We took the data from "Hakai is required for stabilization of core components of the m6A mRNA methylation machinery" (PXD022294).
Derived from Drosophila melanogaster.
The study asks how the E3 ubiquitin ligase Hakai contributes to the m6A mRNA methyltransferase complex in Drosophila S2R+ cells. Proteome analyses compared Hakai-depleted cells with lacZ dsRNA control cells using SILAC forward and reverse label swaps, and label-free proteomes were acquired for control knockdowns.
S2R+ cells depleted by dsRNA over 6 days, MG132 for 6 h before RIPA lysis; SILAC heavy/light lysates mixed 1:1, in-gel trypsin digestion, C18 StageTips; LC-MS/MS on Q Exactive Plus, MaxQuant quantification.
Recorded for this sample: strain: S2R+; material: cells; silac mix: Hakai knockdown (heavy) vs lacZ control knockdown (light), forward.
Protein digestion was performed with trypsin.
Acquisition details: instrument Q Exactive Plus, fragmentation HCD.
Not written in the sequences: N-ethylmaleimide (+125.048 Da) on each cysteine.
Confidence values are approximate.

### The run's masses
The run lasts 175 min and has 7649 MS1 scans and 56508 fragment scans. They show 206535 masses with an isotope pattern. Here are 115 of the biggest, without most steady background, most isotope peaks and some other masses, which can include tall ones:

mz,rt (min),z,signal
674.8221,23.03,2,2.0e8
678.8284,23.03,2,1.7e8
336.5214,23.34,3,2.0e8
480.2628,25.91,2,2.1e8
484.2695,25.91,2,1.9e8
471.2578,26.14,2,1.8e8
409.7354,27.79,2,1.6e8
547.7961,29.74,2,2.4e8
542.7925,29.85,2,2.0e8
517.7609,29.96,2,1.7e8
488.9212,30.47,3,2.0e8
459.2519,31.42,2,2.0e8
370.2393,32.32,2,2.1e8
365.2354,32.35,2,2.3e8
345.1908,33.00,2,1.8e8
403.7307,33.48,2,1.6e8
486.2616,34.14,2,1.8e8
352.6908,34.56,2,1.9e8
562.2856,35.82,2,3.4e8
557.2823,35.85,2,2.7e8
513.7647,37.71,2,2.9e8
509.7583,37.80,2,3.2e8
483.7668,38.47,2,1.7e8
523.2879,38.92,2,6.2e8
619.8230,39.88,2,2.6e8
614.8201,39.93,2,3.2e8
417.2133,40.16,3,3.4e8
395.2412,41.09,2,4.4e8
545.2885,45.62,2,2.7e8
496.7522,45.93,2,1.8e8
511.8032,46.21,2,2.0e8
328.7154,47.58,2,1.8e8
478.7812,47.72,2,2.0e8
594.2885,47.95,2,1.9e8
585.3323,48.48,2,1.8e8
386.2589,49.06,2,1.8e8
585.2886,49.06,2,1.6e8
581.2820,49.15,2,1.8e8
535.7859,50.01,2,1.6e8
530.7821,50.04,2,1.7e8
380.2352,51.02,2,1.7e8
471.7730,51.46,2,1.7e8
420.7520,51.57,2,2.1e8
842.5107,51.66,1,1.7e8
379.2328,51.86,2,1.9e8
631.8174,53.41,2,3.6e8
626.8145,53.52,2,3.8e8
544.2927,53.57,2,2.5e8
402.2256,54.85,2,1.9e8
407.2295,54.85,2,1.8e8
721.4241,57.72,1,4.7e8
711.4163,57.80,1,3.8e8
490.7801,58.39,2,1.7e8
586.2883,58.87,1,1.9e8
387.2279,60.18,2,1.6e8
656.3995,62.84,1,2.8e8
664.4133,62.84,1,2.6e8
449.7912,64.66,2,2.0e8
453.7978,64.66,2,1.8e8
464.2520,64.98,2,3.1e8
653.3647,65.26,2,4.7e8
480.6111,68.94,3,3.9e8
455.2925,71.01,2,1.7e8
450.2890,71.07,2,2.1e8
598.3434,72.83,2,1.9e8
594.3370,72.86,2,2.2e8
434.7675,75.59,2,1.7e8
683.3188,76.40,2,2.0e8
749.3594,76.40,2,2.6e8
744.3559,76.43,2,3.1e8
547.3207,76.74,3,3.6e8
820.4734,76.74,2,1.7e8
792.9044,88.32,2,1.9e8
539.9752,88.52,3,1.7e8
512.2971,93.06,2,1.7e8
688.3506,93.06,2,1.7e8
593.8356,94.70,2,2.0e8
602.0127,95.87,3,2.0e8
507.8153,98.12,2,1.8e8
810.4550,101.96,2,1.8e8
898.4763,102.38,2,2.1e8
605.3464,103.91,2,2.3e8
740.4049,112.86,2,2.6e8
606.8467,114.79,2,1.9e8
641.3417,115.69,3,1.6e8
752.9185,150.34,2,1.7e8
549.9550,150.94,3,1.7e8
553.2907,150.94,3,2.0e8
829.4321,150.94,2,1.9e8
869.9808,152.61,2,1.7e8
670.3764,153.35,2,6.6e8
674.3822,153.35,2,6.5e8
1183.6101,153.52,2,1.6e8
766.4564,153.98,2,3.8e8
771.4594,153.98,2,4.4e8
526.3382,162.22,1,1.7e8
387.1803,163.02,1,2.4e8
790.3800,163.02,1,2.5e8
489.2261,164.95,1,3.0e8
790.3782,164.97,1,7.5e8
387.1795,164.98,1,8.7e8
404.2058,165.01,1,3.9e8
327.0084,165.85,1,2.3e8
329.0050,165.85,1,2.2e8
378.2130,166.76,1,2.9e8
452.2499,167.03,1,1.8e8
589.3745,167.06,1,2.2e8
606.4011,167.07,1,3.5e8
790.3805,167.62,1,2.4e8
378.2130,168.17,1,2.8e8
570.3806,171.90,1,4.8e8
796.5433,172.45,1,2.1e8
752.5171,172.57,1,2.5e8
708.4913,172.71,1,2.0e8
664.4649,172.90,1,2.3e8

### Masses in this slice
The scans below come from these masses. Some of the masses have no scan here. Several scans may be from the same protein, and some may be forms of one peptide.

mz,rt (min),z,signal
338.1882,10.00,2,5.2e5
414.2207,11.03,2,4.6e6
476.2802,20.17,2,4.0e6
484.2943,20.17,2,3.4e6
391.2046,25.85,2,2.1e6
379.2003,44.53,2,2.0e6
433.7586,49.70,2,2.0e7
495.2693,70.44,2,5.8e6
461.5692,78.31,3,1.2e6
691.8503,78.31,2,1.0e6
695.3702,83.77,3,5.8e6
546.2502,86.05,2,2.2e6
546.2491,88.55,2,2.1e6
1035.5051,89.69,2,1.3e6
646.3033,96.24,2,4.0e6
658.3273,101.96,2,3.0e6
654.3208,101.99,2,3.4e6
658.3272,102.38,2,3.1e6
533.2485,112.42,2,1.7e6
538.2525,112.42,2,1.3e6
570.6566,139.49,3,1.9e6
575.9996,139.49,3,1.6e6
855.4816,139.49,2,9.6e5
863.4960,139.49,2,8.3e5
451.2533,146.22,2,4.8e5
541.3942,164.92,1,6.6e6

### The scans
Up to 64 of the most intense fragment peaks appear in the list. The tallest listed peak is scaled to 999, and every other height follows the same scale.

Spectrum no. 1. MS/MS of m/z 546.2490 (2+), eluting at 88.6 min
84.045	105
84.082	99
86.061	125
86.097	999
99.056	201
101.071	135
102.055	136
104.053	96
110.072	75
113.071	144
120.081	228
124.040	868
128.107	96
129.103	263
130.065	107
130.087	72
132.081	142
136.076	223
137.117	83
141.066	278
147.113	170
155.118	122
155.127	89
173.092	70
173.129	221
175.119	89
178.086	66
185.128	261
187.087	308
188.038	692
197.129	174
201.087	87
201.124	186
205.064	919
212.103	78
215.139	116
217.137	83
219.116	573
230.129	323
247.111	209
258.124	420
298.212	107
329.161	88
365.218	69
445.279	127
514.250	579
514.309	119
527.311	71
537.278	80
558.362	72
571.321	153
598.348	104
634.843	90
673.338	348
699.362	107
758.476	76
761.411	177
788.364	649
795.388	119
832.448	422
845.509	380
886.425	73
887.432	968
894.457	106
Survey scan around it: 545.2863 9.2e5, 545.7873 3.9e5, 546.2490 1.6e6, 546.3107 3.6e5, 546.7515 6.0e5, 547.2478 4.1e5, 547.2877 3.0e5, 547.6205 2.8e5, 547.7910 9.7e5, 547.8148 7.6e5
Proposed peptides:
1. GM[Oxidation]VDCFIR[Label:13C(6)15N(4)] [0.99]
Protein: ADP,ATP carrier protein (sesB, Q26365)
Peak identities: 86.097 -> immonium L/I; 887.432 -> y6+; 205.064 -> b2+; 788.364 -> y5+; 514.250 -> parent-CH4SO++; 673.338 -> y4+; 141.066 -> b2-CH4SO+; 185.128 -> y1+; 120.081 -> immonium F; 445.279 -> y3+; 298.212 -> y2+; 104.053 -> immonium M

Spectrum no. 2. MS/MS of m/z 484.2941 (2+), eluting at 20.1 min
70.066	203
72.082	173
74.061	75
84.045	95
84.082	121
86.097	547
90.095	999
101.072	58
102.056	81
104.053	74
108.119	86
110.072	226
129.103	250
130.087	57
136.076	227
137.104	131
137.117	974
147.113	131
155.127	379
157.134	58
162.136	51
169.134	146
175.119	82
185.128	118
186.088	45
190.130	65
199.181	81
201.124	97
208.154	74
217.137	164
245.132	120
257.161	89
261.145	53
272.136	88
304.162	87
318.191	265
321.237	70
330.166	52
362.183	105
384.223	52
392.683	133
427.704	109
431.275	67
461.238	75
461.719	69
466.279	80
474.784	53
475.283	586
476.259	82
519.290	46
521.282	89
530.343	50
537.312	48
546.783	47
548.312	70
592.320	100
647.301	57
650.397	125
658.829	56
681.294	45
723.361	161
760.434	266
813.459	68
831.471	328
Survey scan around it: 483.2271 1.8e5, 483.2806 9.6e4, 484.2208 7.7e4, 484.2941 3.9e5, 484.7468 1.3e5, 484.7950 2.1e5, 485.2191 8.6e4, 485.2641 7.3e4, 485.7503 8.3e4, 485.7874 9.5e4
Proposed peptides:
1. K[Label:13C(6)15N(2)]ATEVIYK[Label:13C(6)15N(2)] [0.99]
Protein: ADP,ATP carrier protein (sesB, Q26365)
Peak identities: 137.117 -> y1-H2O+; 86.097 -> immonium L/I; 155.127 -> y1+; 831.471 -> y7+; 760.434 -> y6+; 318.191 -> y2+; 136.076 -> immonium Y; 72.082 -> immonium V; 650.397 -> b6+; 84.045 -> immonium E-H2O; 257.161 -> y4-NH3++; 102.056 -> immonium E; 74.061 -> immonium T; 208.154 -> b2+; 813.459 -> b7+; 431.275 -> y3+; 330.166 -> int(TEV); 530.343 -> y4+; 537.312 -> b5+

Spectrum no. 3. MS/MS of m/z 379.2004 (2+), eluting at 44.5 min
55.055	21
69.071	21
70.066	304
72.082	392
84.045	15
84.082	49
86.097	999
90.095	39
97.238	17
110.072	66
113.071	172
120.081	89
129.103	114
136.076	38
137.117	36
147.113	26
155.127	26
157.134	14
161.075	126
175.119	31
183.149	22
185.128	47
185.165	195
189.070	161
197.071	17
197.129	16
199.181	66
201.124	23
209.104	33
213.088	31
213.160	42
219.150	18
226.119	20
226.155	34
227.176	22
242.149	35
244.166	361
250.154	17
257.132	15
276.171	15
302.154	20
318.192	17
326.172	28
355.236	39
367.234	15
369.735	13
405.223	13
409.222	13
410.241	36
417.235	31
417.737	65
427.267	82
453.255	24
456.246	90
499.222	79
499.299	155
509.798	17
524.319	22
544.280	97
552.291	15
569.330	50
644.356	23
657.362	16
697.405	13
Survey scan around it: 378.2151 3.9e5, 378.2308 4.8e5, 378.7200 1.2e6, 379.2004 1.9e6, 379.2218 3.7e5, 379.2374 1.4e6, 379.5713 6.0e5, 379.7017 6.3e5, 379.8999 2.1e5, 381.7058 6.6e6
Proposed peptides:
1. GMLPDPK [0.80]
Protein: ADP,ATP carrier protein (sesB, Q26365), if the peptide is right
Peak identities: 86.097 -> immonium L/I; 244.166 -> y2+; 70.066 -> immonium P; 189.070 -> b2+; 161.075 -> a2+; 129.103 -> y1-H2O+; 456.246 -> y4+; 569.330 -> y5+; 84.082 -> immonium K-NH3; 226.155 -> y2-H2O+; 213.088 -> int(PD); 326.172 -> int(LPD); 147.113 -> y1+; 302.154 -> b3+

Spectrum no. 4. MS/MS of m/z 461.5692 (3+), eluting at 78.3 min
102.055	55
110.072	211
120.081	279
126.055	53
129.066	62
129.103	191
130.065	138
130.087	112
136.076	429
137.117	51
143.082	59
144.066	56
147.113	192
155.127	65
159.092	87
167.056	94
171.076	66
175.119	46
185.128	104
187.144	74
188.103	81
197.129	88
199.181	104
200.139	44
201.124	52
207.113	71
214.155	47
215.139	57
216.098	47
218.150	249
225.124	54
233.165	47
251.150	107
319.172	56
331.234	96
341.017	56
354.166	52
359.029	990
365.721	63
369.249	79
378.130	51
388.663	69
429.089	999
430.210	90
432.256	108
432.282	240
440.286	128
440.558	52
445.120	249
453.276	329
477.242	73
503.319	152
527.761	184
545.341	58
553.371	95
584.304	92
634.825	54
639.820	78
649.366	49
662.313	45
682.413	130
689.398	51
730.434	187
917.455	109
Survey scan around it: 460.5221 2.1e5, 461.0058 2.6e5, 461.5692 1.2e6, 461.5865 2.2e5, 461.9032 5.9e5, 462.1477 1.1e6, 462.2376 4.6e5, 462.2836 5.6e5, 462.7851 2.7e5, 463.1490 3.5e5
Proposed peptides:
1. NTLHCWATIAK [0.99]
Protein: ADP,ATP carrier protein (sesB, Q26365)
Peak identities: 218.150 -> y2+; 432.282 -> y4+; 110.072 -> immonium H; 147.113 -> y1+; 129.103 -> y1-H2O+; 527.761 -> y8++; 503.319 -> y5+; 130.087 -> y1-NH3+; 917.455 -> y7+; 331.234 -> y3+; 584.304 -> y9++; 159.092 -> immonium W; 188.103 -> a2+; 634.825 -> y10++; 201.124 -> y2-NH3+; 689.398 -> y6+; 216.098 -> b2+; 200.139 -> y2-H2O+

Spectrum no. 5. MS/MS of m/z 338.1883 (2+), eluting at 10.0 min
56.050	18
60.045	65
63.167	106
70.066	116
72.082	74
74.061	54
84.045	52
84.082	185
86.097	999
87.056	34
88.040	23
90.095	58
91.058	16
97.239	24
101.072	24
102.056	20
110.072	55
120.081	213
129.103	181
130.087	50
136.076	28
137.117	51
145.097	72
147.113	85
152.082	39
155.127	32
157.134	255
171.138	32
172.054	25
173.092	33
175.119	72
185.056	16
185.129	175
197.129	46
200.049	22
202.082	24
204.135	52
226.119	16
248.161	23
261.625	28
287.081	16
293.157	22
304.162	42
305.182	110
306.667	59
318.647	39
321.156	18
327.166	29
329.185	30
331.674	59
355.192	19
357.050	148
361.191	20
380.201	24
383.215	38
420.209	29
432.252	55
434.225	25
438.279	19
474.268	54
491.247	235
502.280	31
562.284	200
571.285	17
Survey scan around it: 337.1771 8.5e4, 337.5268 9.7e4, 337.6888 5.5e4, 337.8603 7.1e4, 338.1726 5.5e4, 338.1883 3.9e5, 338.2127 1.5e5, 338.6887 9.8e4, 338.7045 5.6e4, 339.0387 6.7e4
Proposed peptides:
1. LAADTGK [0.99]
Protein: ADP,ATP carrier protein (sesB, Q26365)
Peak identities: 86.097 -> immonium L/I; 157.134 -> a2+; 491.247 -> y5+; 562.284 -> y6+; 84.082 -> immonium K-NH3; 129.103 -> y1-H2O+; 185.129 -> b2+; 305.182 -> y3+; 147.113 -> y1+; 74.061 -> immonium T; 204.135 -> y2+; 130.087 -> y1-NH3+; 329.185 -> parent-H2O++; 420.209 -> y4+; 88.040 -> immonium D

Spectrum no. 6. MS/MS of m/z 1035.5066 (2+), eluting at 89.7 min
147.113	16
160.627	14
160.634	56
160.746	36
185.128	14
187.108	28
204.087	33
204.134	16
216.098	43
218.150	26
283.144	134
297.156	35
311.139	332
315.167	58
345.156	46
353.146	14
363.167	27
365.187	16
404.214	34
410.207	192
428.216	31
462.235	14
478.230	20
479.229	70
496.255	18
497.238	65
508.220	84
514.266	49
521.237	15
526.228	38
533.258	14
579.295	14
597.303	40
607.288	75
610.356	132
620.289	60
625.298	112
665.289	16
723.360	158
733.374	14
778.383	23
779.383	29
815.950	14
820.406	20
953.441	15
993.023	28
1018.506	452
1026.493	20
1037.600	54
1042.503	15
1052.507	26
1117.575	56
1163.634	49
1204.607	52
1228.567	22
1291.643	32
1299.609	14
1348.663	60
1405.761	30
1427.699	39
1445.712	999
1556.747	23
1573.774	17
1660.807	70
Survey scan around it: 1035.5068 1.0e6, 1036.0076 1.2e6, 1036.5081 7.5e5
Proposed peptides:
1. FYVSQPGSSVPTSLSEGEAK [0.99]
Protein: Double-strand break repair protein (mre11, Q9XYZ4)
Peak identities: 1445.712 -> y15+; 1018.506 -> y10+; 311.139 -> b2+; 410.207 -> b3+; 723.360 -> y15++; 283.144 -> a2+; 625.298 -> b5+; 607.288 -> b5-H2O+; 1660.807 -> y17+; 479.229 -> b4-H2O+; 497.238 -> b4+; 1348.663 -> y14+; 620.289 -> y6+; 315.167 -> int(VSQ); 1117.575 -> y11+; 1204.607 -> y12+; 216.098 -> int(SQ); 597.303 -> a5+; 1427.699 -> y15-H2O+; 297.156 -> int(VSQ-H2O); 404.214 -> y4+; 1291.643 -> y13+; 428.216 -> int(PGSSV); 187.108 -> int(VS); 218.150 -> y2+; 1052.507 -> b10+; 778.383 -> y16-H2O++; 1556.747 -> y16-NH3+; 820.406 -> y8+; 1026.493 -> parent-H2O++; 478.230 -> int(YVSQ); 1573.774 -> y16+; 147.113 -> y1+; 953.441 -> b9+; 733.374 -> y7+; 533.258 -> y5+

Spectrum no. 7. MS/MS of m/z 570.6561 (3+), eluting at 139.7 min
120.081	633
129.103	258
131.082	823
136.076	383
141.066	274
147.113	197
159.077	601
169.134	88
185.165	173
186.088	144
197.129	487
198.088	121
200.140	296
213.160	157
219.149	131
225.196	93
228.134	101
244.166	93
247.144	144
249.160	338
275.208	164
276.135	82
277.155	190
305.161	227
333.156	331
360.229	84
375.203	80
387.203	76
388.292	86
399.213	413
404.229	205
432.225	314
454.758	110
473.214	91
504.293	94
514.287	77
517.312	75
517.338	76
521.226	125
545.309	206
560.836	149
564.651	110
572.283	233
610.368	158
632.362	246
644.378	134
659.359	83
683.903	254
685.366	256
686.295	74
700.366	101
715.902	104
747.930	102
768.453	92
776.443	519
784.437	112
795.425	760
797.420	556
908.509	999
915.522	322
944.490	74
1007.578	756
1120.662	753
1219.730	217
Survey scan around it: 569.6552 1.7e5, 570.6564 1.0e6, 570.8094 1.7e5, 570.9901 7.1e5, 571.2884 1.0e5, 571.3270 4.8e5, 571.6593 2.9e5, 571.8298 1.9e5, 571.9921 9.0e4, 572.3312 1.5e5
Proposed peptides:
1. GTGGAFVLVLYDEIKK [0.99]
Protein: ADP,ATP carrier protein (sesB, Q26365)
Peak identities: 908.509 -> y7+; 131.082 -> a2+; 795.425 -> y6+; 1007.578 -> y8+; 1120.662 -> y9+; 120.081 -> immonium F; 159.077 -> b2+; 776.443 -> y14++; 136.076 -> immonium Y; 249.160 -> int(LY-CO); 333.156 -> int(GGAF); 141.066 -> b2-H2O+; 129.103 -> y1-H2O+; 685.366 -> b8-H2O+; 683.903 -> y11++; 632.362 -> y5+; 572.283 -> b7-H2O+; 1219.730 -> y10+; 147.113 -> y1+; 277.155 -> int(LY); 185.165 -> int(VL-CO); 275.208 -> y2+; 610.368 -> y10++; 213.160 -> int(VL); 560.836 -> y9++; 186.088 -> int(GGA); 247.144 -> int(FV); 219.149 -> int(FV-CO); 521.226 -> int(LYDE); 198.088 -> b3-H2O+; 784.437 -> b9-H2O+; 564.651 -> parent-H2O+++; 454.758 -> y7++; 747.930 -> y13++; 504.293 -> y8++; 473.214 -> b6-H2O+; 388.292 -> y3+; 360.229 -> int(FVL); 276.135 -> int(GAF); 375.203 -> int(GAFV); 517.338 -> y4+

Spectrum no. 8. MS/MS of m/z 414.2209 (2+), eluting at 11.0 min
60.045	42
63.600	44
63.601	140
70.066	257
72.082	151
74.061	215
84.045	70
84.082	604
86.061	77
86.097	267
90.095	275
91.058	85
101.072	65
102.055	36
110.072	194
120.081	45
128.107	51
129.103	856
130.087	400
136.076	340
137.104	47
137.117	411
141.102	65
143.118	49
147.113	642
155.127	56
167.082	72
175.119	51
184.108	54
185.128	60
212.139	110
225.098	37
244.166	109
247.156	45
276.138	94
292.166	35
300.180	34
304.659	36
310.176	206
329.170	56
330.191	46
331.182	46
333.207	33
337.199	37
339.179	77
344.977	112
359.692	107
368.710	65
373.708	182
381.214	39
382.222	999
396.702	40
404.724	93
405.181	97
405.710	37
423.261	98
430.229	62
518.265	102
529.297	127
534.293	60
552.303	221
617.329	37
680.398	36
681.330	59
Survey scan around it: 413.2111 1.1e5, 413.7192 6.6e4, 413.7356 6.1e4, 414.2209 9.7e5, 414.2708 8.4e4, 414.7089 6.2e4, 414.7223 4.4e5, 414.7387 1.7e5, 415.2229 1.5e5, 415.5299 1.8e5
Proposed peptides: no peptide assigned

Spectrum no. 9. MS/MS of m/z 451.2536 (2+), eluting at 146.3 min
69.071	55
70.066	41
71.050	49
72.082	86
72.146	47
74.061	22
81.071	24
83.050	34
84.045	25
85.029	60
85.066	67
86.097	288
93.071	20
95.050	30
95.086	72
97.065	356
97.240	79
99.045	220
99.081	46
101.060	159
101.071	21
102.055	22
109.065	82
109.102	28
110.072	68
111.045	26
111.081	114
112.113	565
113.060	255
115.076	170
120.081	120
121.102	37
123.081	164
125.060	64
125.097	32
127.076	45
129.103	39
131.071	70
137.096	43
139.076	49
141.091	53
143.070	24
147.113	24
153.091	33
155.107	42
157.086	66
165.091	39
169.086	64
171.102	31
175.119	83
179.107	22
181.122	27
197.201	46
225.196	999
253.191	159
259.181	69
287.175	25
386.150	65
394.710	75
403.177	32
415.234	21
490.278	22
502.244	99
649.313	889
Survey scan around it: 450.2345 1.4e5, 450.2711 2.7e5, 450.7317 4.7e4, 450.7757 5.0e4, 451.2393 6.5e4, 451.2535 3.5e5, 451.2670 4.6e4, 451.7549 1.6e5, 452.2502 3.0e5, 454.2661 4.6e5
Proposed peptides: no peptide assigned

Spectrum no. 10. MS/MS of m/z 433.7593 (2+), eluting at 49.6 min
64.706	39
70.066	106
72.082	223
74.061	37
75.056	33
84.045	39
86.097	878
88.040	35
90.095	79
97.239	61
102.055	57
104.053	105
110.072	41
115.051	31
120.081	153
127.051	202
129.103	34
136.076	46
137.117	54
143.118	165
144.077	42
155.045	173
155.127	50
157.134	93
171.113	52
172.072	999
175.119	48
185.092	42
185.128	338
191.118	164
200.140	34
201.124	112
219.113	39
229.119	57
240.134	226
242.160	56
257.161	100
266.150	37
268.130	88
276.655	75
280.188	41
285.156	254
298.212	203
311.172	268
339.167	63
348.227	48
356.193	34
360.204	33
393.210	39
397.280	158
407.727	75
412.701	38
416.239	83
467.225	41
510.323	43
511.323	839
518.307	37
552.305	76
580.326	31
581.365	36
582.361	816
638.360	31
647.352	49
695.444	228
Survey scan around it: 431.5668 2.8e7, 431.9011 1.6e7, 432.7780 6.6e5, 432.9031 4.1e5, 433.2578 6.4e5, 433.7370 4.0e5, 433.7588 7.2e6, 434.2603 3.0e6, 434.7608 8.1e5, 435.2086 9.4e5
Proposed peptides:
1. GNLANVIR[Label:13C(6)15N(4)] [0.99]
Protein: ADP,ATP carrier protein (sesB, Q26365)
Peak identities: 172.072 -> b2+; 86.097 -> immonium L/I; 511.323 -> y4+; 582.361 -> y5+; 185.128 -> y1+; 285.156 -> b3+; 695.444 -> y6+; 72.082 -> immonium V; 298.212 -> y2+; 155.045 -> b2-NH3+; 397.280 -> y3+; 257.161 -> a3+; 268.130 -> b3-NH3+; 339.167 -> b4-NH3+; 348.227 -> y6++; 144.077 -> a2+; 356.193 -> b4+

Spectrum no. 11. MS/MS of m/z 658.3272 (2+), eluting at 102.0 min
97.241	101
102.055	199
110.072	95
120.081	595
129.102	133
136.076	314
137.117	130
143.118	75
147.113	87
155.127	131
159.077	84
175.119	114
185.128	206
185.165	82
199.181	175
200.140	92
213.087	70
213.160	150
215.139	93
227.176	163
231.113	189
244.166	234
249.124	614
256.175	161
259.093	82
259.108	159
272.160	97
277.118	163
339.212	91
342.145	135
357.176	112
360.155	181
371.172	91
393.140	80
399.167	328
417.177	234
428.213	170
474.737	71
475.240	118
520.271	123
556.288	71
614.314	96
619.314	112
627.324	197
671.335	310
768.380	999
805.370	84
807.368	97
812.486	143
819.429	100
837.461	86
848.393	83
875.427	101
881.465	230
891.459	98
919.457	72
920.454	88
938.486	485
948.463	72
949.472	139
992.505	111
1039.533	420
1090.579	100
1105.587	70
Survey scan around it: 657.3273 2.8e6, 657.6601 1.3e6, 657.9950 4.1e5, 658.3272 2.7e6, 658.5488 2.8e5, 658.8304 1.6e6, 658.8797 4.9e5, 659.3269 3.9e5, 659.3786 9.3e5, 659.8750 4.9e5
Proposed peptides:
1. EFTGLGNCLTK[Label:13C(6)15N(2)] [0.99]
Protein: ADP,ATP carrier protein (sesB, Q26365)
Peak identities: 768.380 -> y6+; 249.124 -> a2+; 120.081 -> immonium F; 938.486 -> y8+; 1039.533 -> y9+; 417.177 -> b4-H2O+; 881.465 -> y7+; 102.055 -> a1+; 360.155 -> b3-H2O+; 277.118 -> b2+; 256.175 -> y2+; 259.108 -> b2-H2O+; 155.127 -> y1+; 137.117 -> y1-H2O+; 520.271 -> y9++; 272.160 -> int(TGL); 215.139 -> int(LT); 159.077 -> int(TG)

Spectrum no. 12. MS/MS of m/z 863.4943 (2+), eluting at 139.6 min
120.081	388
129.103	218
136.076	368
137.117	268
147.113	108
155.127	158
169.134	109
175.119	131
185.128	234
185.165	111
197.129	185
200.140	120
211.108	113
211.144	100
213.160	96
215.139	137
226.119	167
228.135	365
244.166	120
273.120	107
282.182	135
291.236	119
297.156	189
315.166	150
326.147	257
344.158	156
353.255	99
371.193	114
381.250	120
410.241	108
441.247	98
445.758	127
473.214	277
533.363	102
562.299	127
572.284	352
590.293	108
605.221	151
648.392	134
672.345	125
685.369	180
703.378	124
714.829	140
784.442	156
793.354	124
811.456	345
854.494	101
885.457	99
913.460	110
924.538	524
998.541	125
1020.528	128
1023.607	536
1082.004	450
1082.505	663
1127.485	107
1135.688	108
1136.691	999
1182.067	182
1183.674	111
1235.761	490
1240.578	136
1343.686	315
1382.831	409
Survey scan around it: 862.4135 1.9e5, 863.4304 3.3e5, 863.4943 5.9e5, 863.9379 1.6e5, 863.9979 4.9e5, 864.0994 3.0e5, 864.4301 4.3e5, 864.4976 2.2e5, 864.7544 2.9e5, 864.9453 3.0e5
Compared with scan 7, the neutral mass is about 16.03 Da heavier. Moved by the same mass: scan 7's y2+ to 291.236, y4+ to 533.363, y5+ to 648.392, y6+ to 811.456, y7+ to 924.538.
Proposed peptides:
1. GTGGAFVLVLYDEIK[Label:13C(6)15N(2)]K[Label:13C(6)15N(2)] [0.99]
Protein: ADP,ATP carrier protein (sesB, Q26365)
Peak identities: 1136.691 -> y9+; 1023.607 -> y8+; 924.538 -> y7+; 1235.761 -> y10+; 1382.831 -> y11+; 120.081 -> immonium F; 136.076 -> immonium Y; 572.284 -> b7-H2O+; 811.456 -> y6+; 473.214 -> b6-H2O+; 137.117 -> y1-H2O+; 326.147 -> b5-H2O+; 685.369 -> b8-H2O+; 155.127 -> y1+; 344.158 -> b5+; 648.392 -> y5+; 562.299 -> a7+; 703.378 -> b8+; 291.236 -> y2+; 185.165 -> int(VL-CO); 590.293 -> b7+; 273.120 -> b4+; 533.363 -> y4+; 854.494 -> parent-H2O++; 213.160 -> int(VL)

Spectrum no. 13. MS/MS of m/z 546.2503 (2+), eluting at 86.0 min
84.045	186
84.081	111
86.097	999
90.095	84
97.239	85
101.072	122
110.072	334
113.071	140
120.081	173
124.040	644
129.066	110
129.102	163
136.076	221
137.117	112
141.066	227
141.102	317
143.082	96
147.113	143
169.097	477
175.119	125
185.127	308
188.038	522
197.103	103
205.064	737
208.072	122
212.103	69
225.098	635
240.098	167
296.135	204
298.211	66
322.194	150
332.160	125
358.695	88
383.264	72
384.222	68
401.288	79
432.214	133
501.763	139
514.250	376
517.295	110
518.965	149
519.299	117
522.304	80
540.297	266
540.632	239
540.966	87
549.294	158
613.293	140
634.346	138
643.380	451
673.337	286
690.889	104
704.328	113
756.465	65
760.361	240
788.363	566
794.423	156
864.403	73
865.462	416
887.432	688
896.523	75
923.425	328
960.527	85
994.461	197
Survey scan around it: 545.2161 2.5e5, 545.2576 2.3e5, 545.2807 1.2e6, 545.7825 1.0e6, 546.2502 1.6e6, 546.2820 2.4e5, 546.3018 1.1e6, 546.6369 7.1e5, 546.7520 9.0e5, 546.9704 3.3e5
The same precursor as scan 1, but 3 min earlier. Recurring here: scan 1's b2+, y1+, y2+, y4+, y5+ and y6+.
Proposed peptides:
1. GM[Oxidation]VDCFIR[Label:13C(6)15N(4)] [0.99]
Protein: ADP,ATP carrier protein (sesB, Q26365)
Peak identities: 86.097 -> immonium L/I; 205.064 -> b2+; 887.432 -> y6+; 788.363 -> y5+; 514.250 -> parent-CH4SO++; 185.127 -> y1+; 673.337 -> y4+; 141.066 -> b2-CH4SO+; 120.081 -> immonium F; 298.211 -> y2+

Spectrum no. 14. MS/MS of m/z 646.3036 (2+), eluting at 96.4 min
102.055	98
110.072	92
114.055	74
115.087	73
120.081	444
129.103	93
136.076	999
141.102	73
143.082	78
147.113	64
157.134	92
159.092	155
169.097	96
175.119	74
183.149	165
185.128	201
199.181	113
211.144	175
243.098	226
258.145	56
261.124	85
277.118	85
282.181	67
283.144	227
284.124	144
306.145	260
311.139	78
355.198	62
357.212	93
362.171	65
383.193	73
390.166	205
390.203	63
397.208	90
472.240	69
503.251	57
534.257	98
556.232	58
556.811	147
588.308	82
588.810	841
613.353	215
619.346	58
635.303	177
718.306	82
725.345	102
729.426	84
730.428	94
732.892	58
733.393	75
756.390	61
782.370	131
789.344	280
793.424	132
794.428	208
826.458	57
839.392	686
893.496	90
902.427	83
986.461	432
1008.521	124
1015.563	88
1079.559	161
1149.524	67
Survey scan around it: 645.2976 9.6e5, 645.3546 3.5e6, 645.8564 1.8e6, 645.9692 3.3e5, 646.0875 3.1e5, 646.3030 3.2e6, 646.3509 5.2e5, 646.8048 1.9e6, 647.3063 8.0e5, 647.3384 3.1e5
Proposed peptides:
1. AAYFGFYDTAR[Label:13C(6)15N(4)] [0.99]
Protein: ADP,ATP carrier protein (sesB, Q26365)
Peak identities: 136.076 -> immonium Y; 839.392 -> y7+; 120.081 -> immonium F; 986.461 -> y8+; 306.145 -> b3+; 185.128 -> y1+; 635.303 -> y5+; 782.370 -> y6+; 357.212 -> y3+; 143.082 -> b2+; 115.087 -> a2+; 472.240 -> y4+; 1149.524 -> y9+

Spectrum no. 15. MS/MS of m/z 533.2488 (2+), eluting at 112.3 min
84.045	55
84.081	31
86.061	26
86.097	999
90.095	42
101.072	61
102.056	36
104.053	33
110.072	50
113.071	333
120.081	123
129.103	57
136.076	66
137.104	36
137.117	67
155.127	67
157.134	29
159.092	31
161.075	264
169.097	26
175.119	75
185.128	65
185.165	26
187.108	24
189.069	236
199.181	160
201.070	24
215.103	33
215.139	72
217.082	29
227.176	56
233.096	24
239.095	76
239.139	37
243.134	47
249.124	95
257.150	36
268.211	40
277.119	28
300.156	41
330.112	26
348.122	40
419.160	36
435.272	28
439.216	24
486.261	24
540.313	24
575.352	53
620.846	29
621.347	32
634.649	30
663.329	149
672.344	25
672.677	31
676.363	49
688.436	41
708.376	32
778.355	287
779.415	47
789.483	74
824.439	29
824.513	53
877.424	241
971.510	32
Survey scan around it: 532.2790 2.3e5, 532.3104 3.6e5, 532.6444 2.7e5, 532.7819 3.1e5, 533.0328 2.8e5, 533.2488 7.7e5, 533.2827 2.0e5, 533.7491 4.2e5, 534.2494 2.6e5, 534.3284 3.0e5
Proposed peptides:
1. GMVDCFIR [0.99]
Protein: ADP,ATP carrier protein (sesB, Q26365)
Peak identities: 86.097 -> immonium L/I; 778.355 -> y5+; 161.075 -> a2+; 877.424 -> y6+; 189.069 -> b2+; 663.329 -> y4+; 120.081 -> immonium F; 175.119 -> y1+; 215.103 -> int(VD); 104.053 -> immonium M; 435.272 -> y3+; 439.216 -> y6++; 187.108 -> int(VD-CO)

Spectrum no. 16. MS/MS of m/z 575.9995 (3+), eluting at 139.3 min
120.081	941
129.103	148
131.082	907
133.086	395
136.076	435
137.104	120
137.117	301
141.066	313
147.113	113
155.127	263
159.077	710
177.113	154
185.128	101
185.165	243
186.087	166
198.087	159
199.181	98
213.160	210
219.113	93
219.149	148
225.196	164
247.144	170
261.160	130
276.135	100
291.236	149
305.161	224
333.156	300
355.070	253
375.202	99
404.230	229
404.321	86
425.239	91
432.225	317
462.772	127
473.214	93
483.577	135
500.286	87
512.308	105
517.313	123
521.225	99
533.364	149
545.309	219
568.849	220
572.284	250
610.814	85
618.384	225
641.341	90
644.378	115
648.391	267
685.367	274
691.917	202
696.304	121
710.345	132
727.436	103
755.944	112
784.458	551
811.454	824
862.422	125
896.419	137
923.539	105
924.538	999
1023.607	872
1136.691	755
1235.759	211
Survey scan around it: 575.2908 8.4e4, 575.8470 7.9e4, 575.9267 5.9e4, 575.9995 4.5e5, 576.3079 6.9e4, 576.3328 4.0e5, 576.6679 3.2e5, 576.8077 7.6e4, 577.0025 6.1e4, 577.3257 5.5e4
The same neutral mass as scan 12, at another charge and at about the same time. The peaks in common include scan 12's y2+, y4+, y5+, y6+, y7+, y8+, y9+ and y10+.
Proposed peptides:
1. GTGGAFVLVLYDEIK[Label:13C(6)15N(2)]K[Label:13C(6)15N(2)] [0.99]
Protein: ADP,ATP carrier protein (sesB, Q26365)
Peak identities: 924.538 -> y7+; 120.081 -> immonium F; 131.082 -> a2+; 1023.607 -> y8+; 811.454 -> y6+; 1136.691 -> y9+; 159.077 -> b2+; 784.458 -> y14++; 136.076 -> immonium Y; 141.066 -> b2-H2O+; 137.117 -> y1-H2O+; 333.156 -> int(GGAF); 685.367 -> b8-H2O+; 648.391 -> y5+; 155.127 -> y1+; 572.284 -> b7-H2O+; 185.165 -> int(VL-CO); 618.384 -> y10++; 568.849 -> y9++; 1235.759 -> y10+; 213.160 -> int(VL); 691.917 -> y11++; 247.144 -> int(FV); 186.087 -> int(GGA); 198.087 -> b3-H2O+; 291.236 -> y2+; 533.364 -> y4+; 219.149 -> int(FV-CO); 462.772 -> y7++; 755.944 -> y13++; 512.308 -> y8++; 727.436 -> y12++; 276.135 -> int(GAF); 521.225 -> int(LYDE); 375.202 -> int(GAFV); 473.214 -> b6-H2O+; 219.113 -> int(AF); 404.321 -> y3+

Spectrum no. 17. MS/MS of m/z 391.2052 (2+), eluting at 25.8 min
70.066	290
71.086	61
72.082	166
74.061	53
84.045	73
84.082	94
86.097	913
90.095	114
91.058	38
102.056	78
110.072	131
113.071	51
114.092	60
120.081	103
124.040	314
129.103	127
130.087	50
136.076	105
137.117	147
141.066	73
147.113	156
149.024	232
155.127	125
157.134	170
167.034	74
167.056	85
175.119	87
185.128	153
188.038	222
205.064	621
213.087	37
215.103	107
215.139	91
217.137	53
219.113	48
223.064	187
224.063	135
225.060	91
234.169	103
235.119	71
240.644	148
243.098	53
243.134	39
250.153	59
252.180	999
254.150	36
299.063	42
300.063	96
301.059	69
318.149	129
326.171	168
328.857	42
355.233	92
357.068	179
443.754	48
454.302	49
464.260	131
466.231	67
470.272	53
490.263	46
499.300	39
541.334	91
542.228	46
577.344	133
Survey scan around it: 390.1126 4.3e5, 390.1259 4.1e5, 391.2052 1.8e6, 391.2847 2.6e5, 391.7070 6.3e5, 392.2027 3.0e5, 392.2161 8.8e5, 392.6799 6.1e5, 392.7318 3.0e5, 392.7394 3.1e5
Proposed peptides:
1. GM[Oxidation]LPDPK[Label:13C(6)15N(2)] [0.95]
Protein: ADP,ATP carrier protein (sesB, Q26365)
Peak identities: 252.180 -> y2+; 86.097 -> immonium L/I; 205.064 -> b2+; 70.066 -> immonium P; 326.171 -> int(LPD); 137.117 -> y1-H2O+; 577.344 -> y5+; 464.260 -> y4+; 318.149 -> b3+; 155.127 -> y1+; 234.169 -> y2-H2O+; 141.066 -> b2-CH4SO+; 466.231 -> b5-CH4SO+; 254.150 -> b3-CH4SO+

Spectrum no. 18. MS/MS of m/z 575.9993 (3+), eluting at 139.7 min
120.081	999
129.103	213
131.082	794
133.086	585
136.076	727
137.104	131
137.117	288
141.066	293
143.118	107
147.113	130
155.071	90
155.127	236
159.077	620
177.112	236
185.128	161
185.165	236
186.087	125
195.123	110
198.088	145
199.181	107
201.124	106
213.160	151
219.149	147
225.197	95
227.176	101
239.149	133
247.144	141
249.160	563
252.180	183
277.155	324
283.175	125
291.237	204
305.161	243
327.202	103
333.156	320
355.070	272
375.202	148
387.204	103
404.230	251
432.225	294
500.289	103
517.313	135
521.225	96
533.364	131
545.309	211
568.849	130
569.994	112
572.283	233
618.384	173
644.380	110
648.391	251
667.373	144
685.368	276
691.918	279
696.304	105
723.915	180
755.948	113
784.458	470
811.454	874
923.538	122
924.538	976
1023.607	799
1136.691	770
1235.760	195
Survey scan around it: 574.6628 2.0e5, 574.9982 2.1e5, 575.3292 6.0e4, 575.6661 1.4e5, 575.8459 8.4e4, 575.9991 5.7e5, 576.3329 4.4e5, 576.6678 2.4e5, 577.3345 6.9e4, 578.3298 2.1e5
The same precursor as scan 16 and at about the same time. Shared peaks include scan 16's y8+, y9+, y9++, y10+, y10++, y11++, y13++ and y14++.
Proposed peptides:
1. GTGGAFVLVLYDEIK[Label:13C(6)15N(2)]K[Label:13C(6)15N(2)] [0.99]
Protein: ADP,ATP carrier protein (sesB, Q26365)
Peak identities: 120.081 -> immonium F; 924.538 -> y7+; 811.454 -> y6+; 1023.607 -> y8+; 131.082 -> a2+; 1136.691 -> y9+; 136.076 -> immonium Y; 159.077 -> b2+; 249.160 -> int(LY-CO); 784.458 -> y14++; 277.155 -> int(LY); 333.156 -> int(GGAF); 141.066 -> b2-H2O+; 137.117 -> y1-H2O+; 691.918 -> y11++; 685.368 -> b8-H2O+; 648.391 -> y5+; 185.165 -> int(VL-CO); 155.127 -> y1+; 572.283 -> b7-H2O+; 291.237 -> y2+; 1235.760 -> y10+; 618.384 -> y10++; 213.160 -> int(VL); 375.202 -> int(GAFV); 219.149 -> int(FV-CO); 198.088 -> b3-H2O+; 247.144 -> int(FV); 533.364 -> y4+; 568.849 -> y9++; 186.087 -> int(GGA); 755.948 -> y13++; 569.994 -> parent-H2O+++; 521.225 -> int(LYDE)

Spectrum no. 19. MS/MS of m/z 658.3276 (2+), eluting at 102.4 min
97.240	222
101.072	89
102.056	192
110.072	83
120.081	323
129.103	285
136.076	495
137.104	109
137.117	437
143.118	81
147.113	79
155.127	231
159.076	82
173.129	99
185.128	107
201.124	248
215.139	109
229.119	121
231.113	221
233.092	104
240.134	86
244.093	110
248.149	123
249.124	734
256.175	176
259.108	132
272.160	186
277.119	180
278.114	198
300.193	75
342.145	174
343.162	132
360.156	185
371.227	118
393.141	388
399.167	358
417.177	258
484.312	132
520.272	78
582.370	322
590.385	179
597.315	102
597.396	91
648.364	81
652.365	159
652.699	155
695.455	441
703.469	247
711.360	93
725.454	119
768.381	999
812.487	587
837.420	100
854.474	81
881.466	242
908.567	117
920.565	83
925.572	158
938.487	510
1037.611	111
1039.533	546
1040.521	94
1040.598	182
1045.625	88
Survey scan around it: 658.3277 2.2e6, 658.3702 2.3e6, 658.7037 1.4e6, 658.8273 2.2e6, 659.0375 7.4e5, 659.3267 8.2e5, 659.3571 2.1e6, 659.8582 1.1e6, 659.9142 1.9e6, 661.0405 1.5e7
The same precursor as scan 11 and at about the same time. Shared peaks include scan 11's b2+, y1+, y2+, y6+, y7+, y8+, y9+ and y9++.
Proposed peptides:
1. EFTGLGNCLTK[Label:13C(6)15N(2)] [0.99]
Protein: ADP,ATP carrier protein (sesB, Q26365)
Peak identities: 768.381 -> y6+; 249.124 -> a2+; 1039.533 -> y9+; 938.487 -> y8+; 137.117 -> y1-H2O+; 120.081 -> immonium F; 417.177 -> b4-H2O+; 881.466 -> y7+; 155.127 -> y1+; 102.056 -> a1+; 272.160 -> int(TGL); 360.156 -> b3-H2O+; 277.119 -> b2+; 256.175 -> y2+; 259.108 -> b2-H2O+; 597.315 -> y4+; 711.360 -> y5+; 520.272 -> y9++

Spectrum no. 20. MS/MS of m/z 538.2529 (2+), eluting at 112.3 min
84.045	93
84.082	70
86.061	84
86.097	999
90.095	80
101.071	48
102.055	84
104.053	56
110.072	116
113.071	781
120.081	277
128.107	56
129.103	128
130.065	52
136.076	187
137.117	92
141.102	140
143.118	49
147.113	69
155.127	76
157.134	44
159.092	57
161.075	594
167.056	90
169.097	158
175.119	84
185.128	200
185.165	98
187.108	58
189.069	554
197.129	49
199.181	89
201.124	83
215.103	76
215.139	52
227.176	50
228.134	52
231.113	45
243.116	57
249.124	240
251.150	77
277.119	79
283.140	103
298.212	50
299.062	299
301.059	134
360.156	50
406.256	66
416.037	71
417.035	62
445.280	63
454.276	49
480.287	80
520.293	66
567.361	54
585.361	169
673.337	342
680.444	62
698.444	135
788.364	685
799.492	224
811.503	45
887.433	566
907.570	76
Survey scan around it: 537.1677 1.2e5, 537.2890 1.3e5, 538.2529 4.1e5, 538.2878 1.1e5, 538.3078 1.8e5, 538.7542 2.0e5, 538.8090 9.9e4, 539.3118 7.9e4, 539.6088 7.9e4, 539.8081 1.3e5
Relative to scan 15, the neutral mass is about 10.01 Da heavier. Recurring here: that scan's b2+. Moved by the same mass: scan 15's y1+ to 185.128, y3+ to 445.280, y4+ to 673.337, y5+ to 788.364, y6+ to 887.433.
Proposed peptides:
1. GMVDCFIR[Label:13C(6)15N(4)] [0.99]
Protein: ADP,ATP carrier protein (sesB, Q26365)
Peak identities: 86.097 -> immonium L/I; 788.364 -> y5+; 161.075 -> a2+; 887.433 -> y6+; 189.069 -> b2+; 673.337 -> y4+; 120.081 -> immonium F; 185.128 -> y1+; 215.103 -> int(VD); 445.280 -> y3+; 187.108 -> int(VD-CO); 104.053 -> immonium M; 298.212 -> y2+

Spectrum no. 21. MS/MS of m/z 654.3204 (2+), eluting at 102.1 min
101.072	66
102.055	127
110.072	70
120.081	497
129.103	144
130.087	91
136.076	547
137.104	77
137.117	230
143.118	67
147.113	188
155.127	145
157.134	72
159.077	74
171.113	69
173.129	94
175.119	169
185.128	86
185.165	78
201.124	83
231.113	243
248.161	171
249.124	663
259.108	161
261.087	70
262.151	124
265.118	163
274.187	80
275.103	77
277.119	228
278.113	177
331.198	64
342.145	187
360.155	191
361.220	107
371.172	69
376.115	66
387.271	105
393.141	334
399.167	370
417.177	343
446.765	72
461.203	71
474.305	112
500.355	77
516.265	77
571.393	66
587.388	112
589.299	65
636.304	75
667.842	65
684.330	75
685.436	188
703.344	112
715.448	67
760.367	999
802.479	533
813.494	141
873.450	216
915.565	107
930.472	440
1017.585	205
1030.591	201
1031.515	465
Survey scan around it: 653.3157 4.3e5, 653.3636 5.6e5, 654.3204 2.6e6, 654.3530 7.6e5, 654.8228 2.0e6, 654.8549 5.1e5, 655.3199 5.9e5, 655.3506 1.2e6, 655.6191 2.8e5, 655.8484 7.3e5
Relative to scan 11, the neutral mass is about 8.01 Da lighter. Shared peaks include scan 11's b2+. Shifted by that mass: that scan's y1+ to 147.113, y2+ to 248.161, y6+ to 760.367, y7+ to 873.450, y8+ to 930.472.
Proposed peptides:
1. EFTGLGNCLTK [0.99]
Protein: ADP,ATP carrier protein (sesB, Q26365)
Peak identities: 760.367 -> y6+; 249.124 -> a2+; 120.081 -> immonium F; 1031.515 -> y9+; 930.472 -> y8+; 417.177 -> b4-H2O+; 277.119 -> b2+; 873.450 -> y7+; 360.155 -> b3-H2O+; 147.113 -> y1+; 248.161 -> y2+; 259.108 -> b2-H2O+; 129.103 -> y1-H2O+; 102.055 -> a1+; 703.344 -> y5+; 130.087 -> y1-NH3+; 516.265 -> y9++; 159.077 -> int(TG); 171.113 -> int(GL); 143.118 -> int(GL-CO); 589.299 -> y4+
Looks chimeric with: YNDISQLLVSR [z=2] - 175.119 -> y1+; 262.151 -> y2+; 278.113 -> b2+; 361.220 -> y3+; 393.141 -> b3+; 474.305 -> y4+; 587.388 -> y5+; 715.448 -> y6+; 802.479 -> y7+; 915.565 -> y8+; 1030.591 -> y9+

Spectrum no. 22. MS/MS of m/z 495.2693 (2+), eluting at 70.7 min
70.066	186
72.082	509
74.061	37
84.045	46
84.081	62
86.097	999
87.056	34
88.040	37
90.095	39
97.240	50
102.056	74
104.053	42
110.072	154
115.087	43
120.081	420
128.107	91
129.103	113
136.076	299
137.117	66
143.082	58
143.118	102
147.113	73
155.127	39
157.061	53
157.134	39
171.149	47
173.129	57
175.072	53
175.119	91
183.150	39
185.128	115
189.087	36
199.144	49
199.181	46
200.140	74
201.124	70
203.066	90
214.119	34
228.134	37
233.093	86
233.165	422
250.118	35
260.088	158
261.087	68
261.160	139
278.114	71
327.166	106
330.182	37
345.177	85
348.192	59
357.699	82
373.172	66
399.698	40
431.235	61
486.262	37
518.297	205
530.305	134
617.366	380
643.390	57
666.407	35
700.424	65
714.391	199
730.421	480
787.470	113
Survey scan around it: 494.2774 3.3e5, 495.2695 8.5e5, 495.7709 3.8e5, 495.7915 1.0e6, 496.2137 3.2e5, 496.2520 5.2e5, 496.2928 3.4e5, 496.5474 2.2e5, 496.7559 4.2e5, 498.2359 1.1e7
Proposed peptides:
1. SDGIVGLYR[Label:13C(6)15N(4)] [0.99]
Protein: ADP,ATP carrier protein (sesB, Q26365)
Peak identities: 86.097 -> immonium L/I; 72.082 -> immonium V; 617.366 -> y5+; 136.076 -> immonium Y; 518.297 -> y4+; 260.088 -> b3+; 185.128 -> y1+; 787.470 -> y7+; 203.066 -> b2+; 345.177 -> a4+; 373.172 -> b4+; 348.192 -> y2+; 175.072 -> a2+; 486.262 -> parent-H2O++; 88.040 -> immonium D; 330.182 -> y2-H2O+

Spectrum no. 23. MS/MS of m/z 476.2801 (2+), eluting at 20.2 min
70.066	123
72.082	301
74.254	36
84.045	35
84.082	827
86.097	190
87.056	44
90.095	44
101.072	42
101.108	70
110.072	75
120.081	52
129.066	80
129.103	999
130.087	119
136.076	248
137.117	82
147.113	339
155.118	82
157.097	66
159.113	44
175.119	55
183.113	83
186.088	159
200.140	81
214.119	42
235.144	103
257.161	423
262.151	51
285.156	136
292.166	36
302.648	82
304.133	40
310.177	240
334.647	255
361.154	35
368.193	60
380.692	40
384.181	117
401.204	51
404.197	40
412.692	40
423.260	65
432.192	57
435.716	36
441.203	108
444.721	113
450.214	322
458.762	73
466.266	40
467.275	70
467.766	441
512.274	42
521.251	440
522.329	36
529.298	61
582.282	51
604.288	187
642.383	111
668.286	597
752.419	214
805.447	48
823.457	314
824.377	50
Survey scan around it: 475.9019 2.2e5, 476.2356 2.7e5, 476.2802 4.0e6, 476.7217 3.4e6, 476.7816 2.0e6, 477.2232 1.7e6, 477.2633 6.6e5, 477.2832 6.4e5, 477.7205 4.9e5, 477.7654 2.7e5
Proposed peptides:
1. KATEVIYK [0.99]
Protein: ADP,ATP carrier protein (sesB, Q26365)
Peak identities: 129.103 -> y1-H2O+; 84.082 -> immonium K-NH3; 467.766 -> parent-NH3++; 147.113 -> y1+; 823.457 -> y7+; 72.082 -> immonium V; 136.076 -> immonium Y; 310.177 -> y2+; 752.419 -> y6+; 86.097 -> immonium L/I; 130.087 -> y1-NH3+; 642.383 -> b6+; 183.113 -> b2-NH3+; 200.140 -> b2+; 467.275 -> parent-H2O++; 101.108 -> a1+; 423.260 -> y3+; 529.298 -> b5+; 401.204 -> int(ATEV); 805.447 -> b7+; 512.274 -> b5-NH3+; 522.329 -> y4+; 292.166 -> y2-H2O+; 84.045 -> immonium E-H2O
Looks chimeric with: AGGVM[Oxidation]AGMSR [z=2] - 129.066 -> b2+; 175.119 -> y1+; 186.088 -> b3+; 262.151 -> y2+; 285.156 -> b4+; 432.192 -> b5+; 450.214 -> y4+; 521.251 -> y5+; 668.286 -> y6+; 824.377 -> y8+

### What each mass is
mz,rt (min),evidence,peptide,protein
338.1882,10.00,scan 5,LAADTGK,sesB
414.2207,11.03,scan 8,not assigned,-
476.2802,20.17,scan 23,KATEVIYK,sesB
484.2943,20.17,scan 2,K[Label:13C(6)15N(2)]ATEVIYK[Label:13C(6)15N(2)],sesB
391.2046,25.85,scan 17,GM[Oxidation]LPDPK[Label:13C(6)15N(2)],sesB
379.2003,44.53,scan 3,GMLPDPK (uncertain),"sesB, if the peptide is right"
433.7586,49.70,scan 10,GNLANVIR[Label:13C(6)15N(4)],sesB
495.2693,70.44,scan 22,SDGIVGLYR[Label:13C(6)15N(4)],sesB
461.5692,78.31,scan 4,NTLHCWATIAK,sesB
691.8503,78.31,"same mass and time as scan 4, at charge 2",NTLHCWATIAK,sesB
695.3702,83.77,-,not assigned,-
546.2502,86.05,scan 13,GM[Oxidation]VDCFIR[Label:13C(6)15N(4)],sesB
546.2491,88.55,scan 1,GM[Oxidation]VDCFIR[Label:13C(6)15N(4)],sesB
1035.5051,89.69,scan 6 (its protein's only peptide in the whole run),FYVSQPGSSVPTSLSEGEAK,mre11 (rests on one peptide)
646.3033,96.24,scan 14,AAYFGFYDTAR[Label:13C(6)15N(4)],sesB
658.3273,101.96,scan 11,EFTGLGNCLTK[Label:13C(6)15N(2)],sesB
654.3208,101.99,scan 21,EFTGLGNCLTK,sesB
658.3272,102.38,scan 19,EFTGLGNCLTK[Label:13C(6)15N(2)],sesB
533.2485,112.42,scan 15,GMVDCFIR,sesB
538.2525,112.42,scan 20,GMVDCFIR[Label:13C(6)15N(4)],sesB
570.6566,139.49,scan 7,GTGGAFVLVLYDEIKK,sesB
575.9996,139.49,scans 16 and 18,GTGGAFVLVLYDEIK[Label:13C(6)15N(2)]K[Label:13C(6)15N(2)],sesB
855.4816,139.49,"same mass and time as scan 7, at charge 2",GTGGAFVLVLYDEIKK,sesB
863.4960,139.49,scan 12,GTGGAFVLVLYDEIK[Label:13C(6)15N(2)]K[Label:13C(6)15N(2)],sesB
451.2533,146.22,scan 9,not assigned,-
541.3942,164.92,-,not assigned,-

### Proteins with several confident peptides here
- Scans 1, 2, 4, 5, 7, 10, 11, 12, 13, 14, 15, 16, 17, 18, 19, 20, 21, 22 and 23: 10 peptides of ADP,ATP carrier protein (sesB, Q26365). These scans cover residues 68-75, 88-95, 156-162, 167-177, 181-189, 203-220, 259-277 and 295-310 of its 312 residues. Scan 3 may belong here too.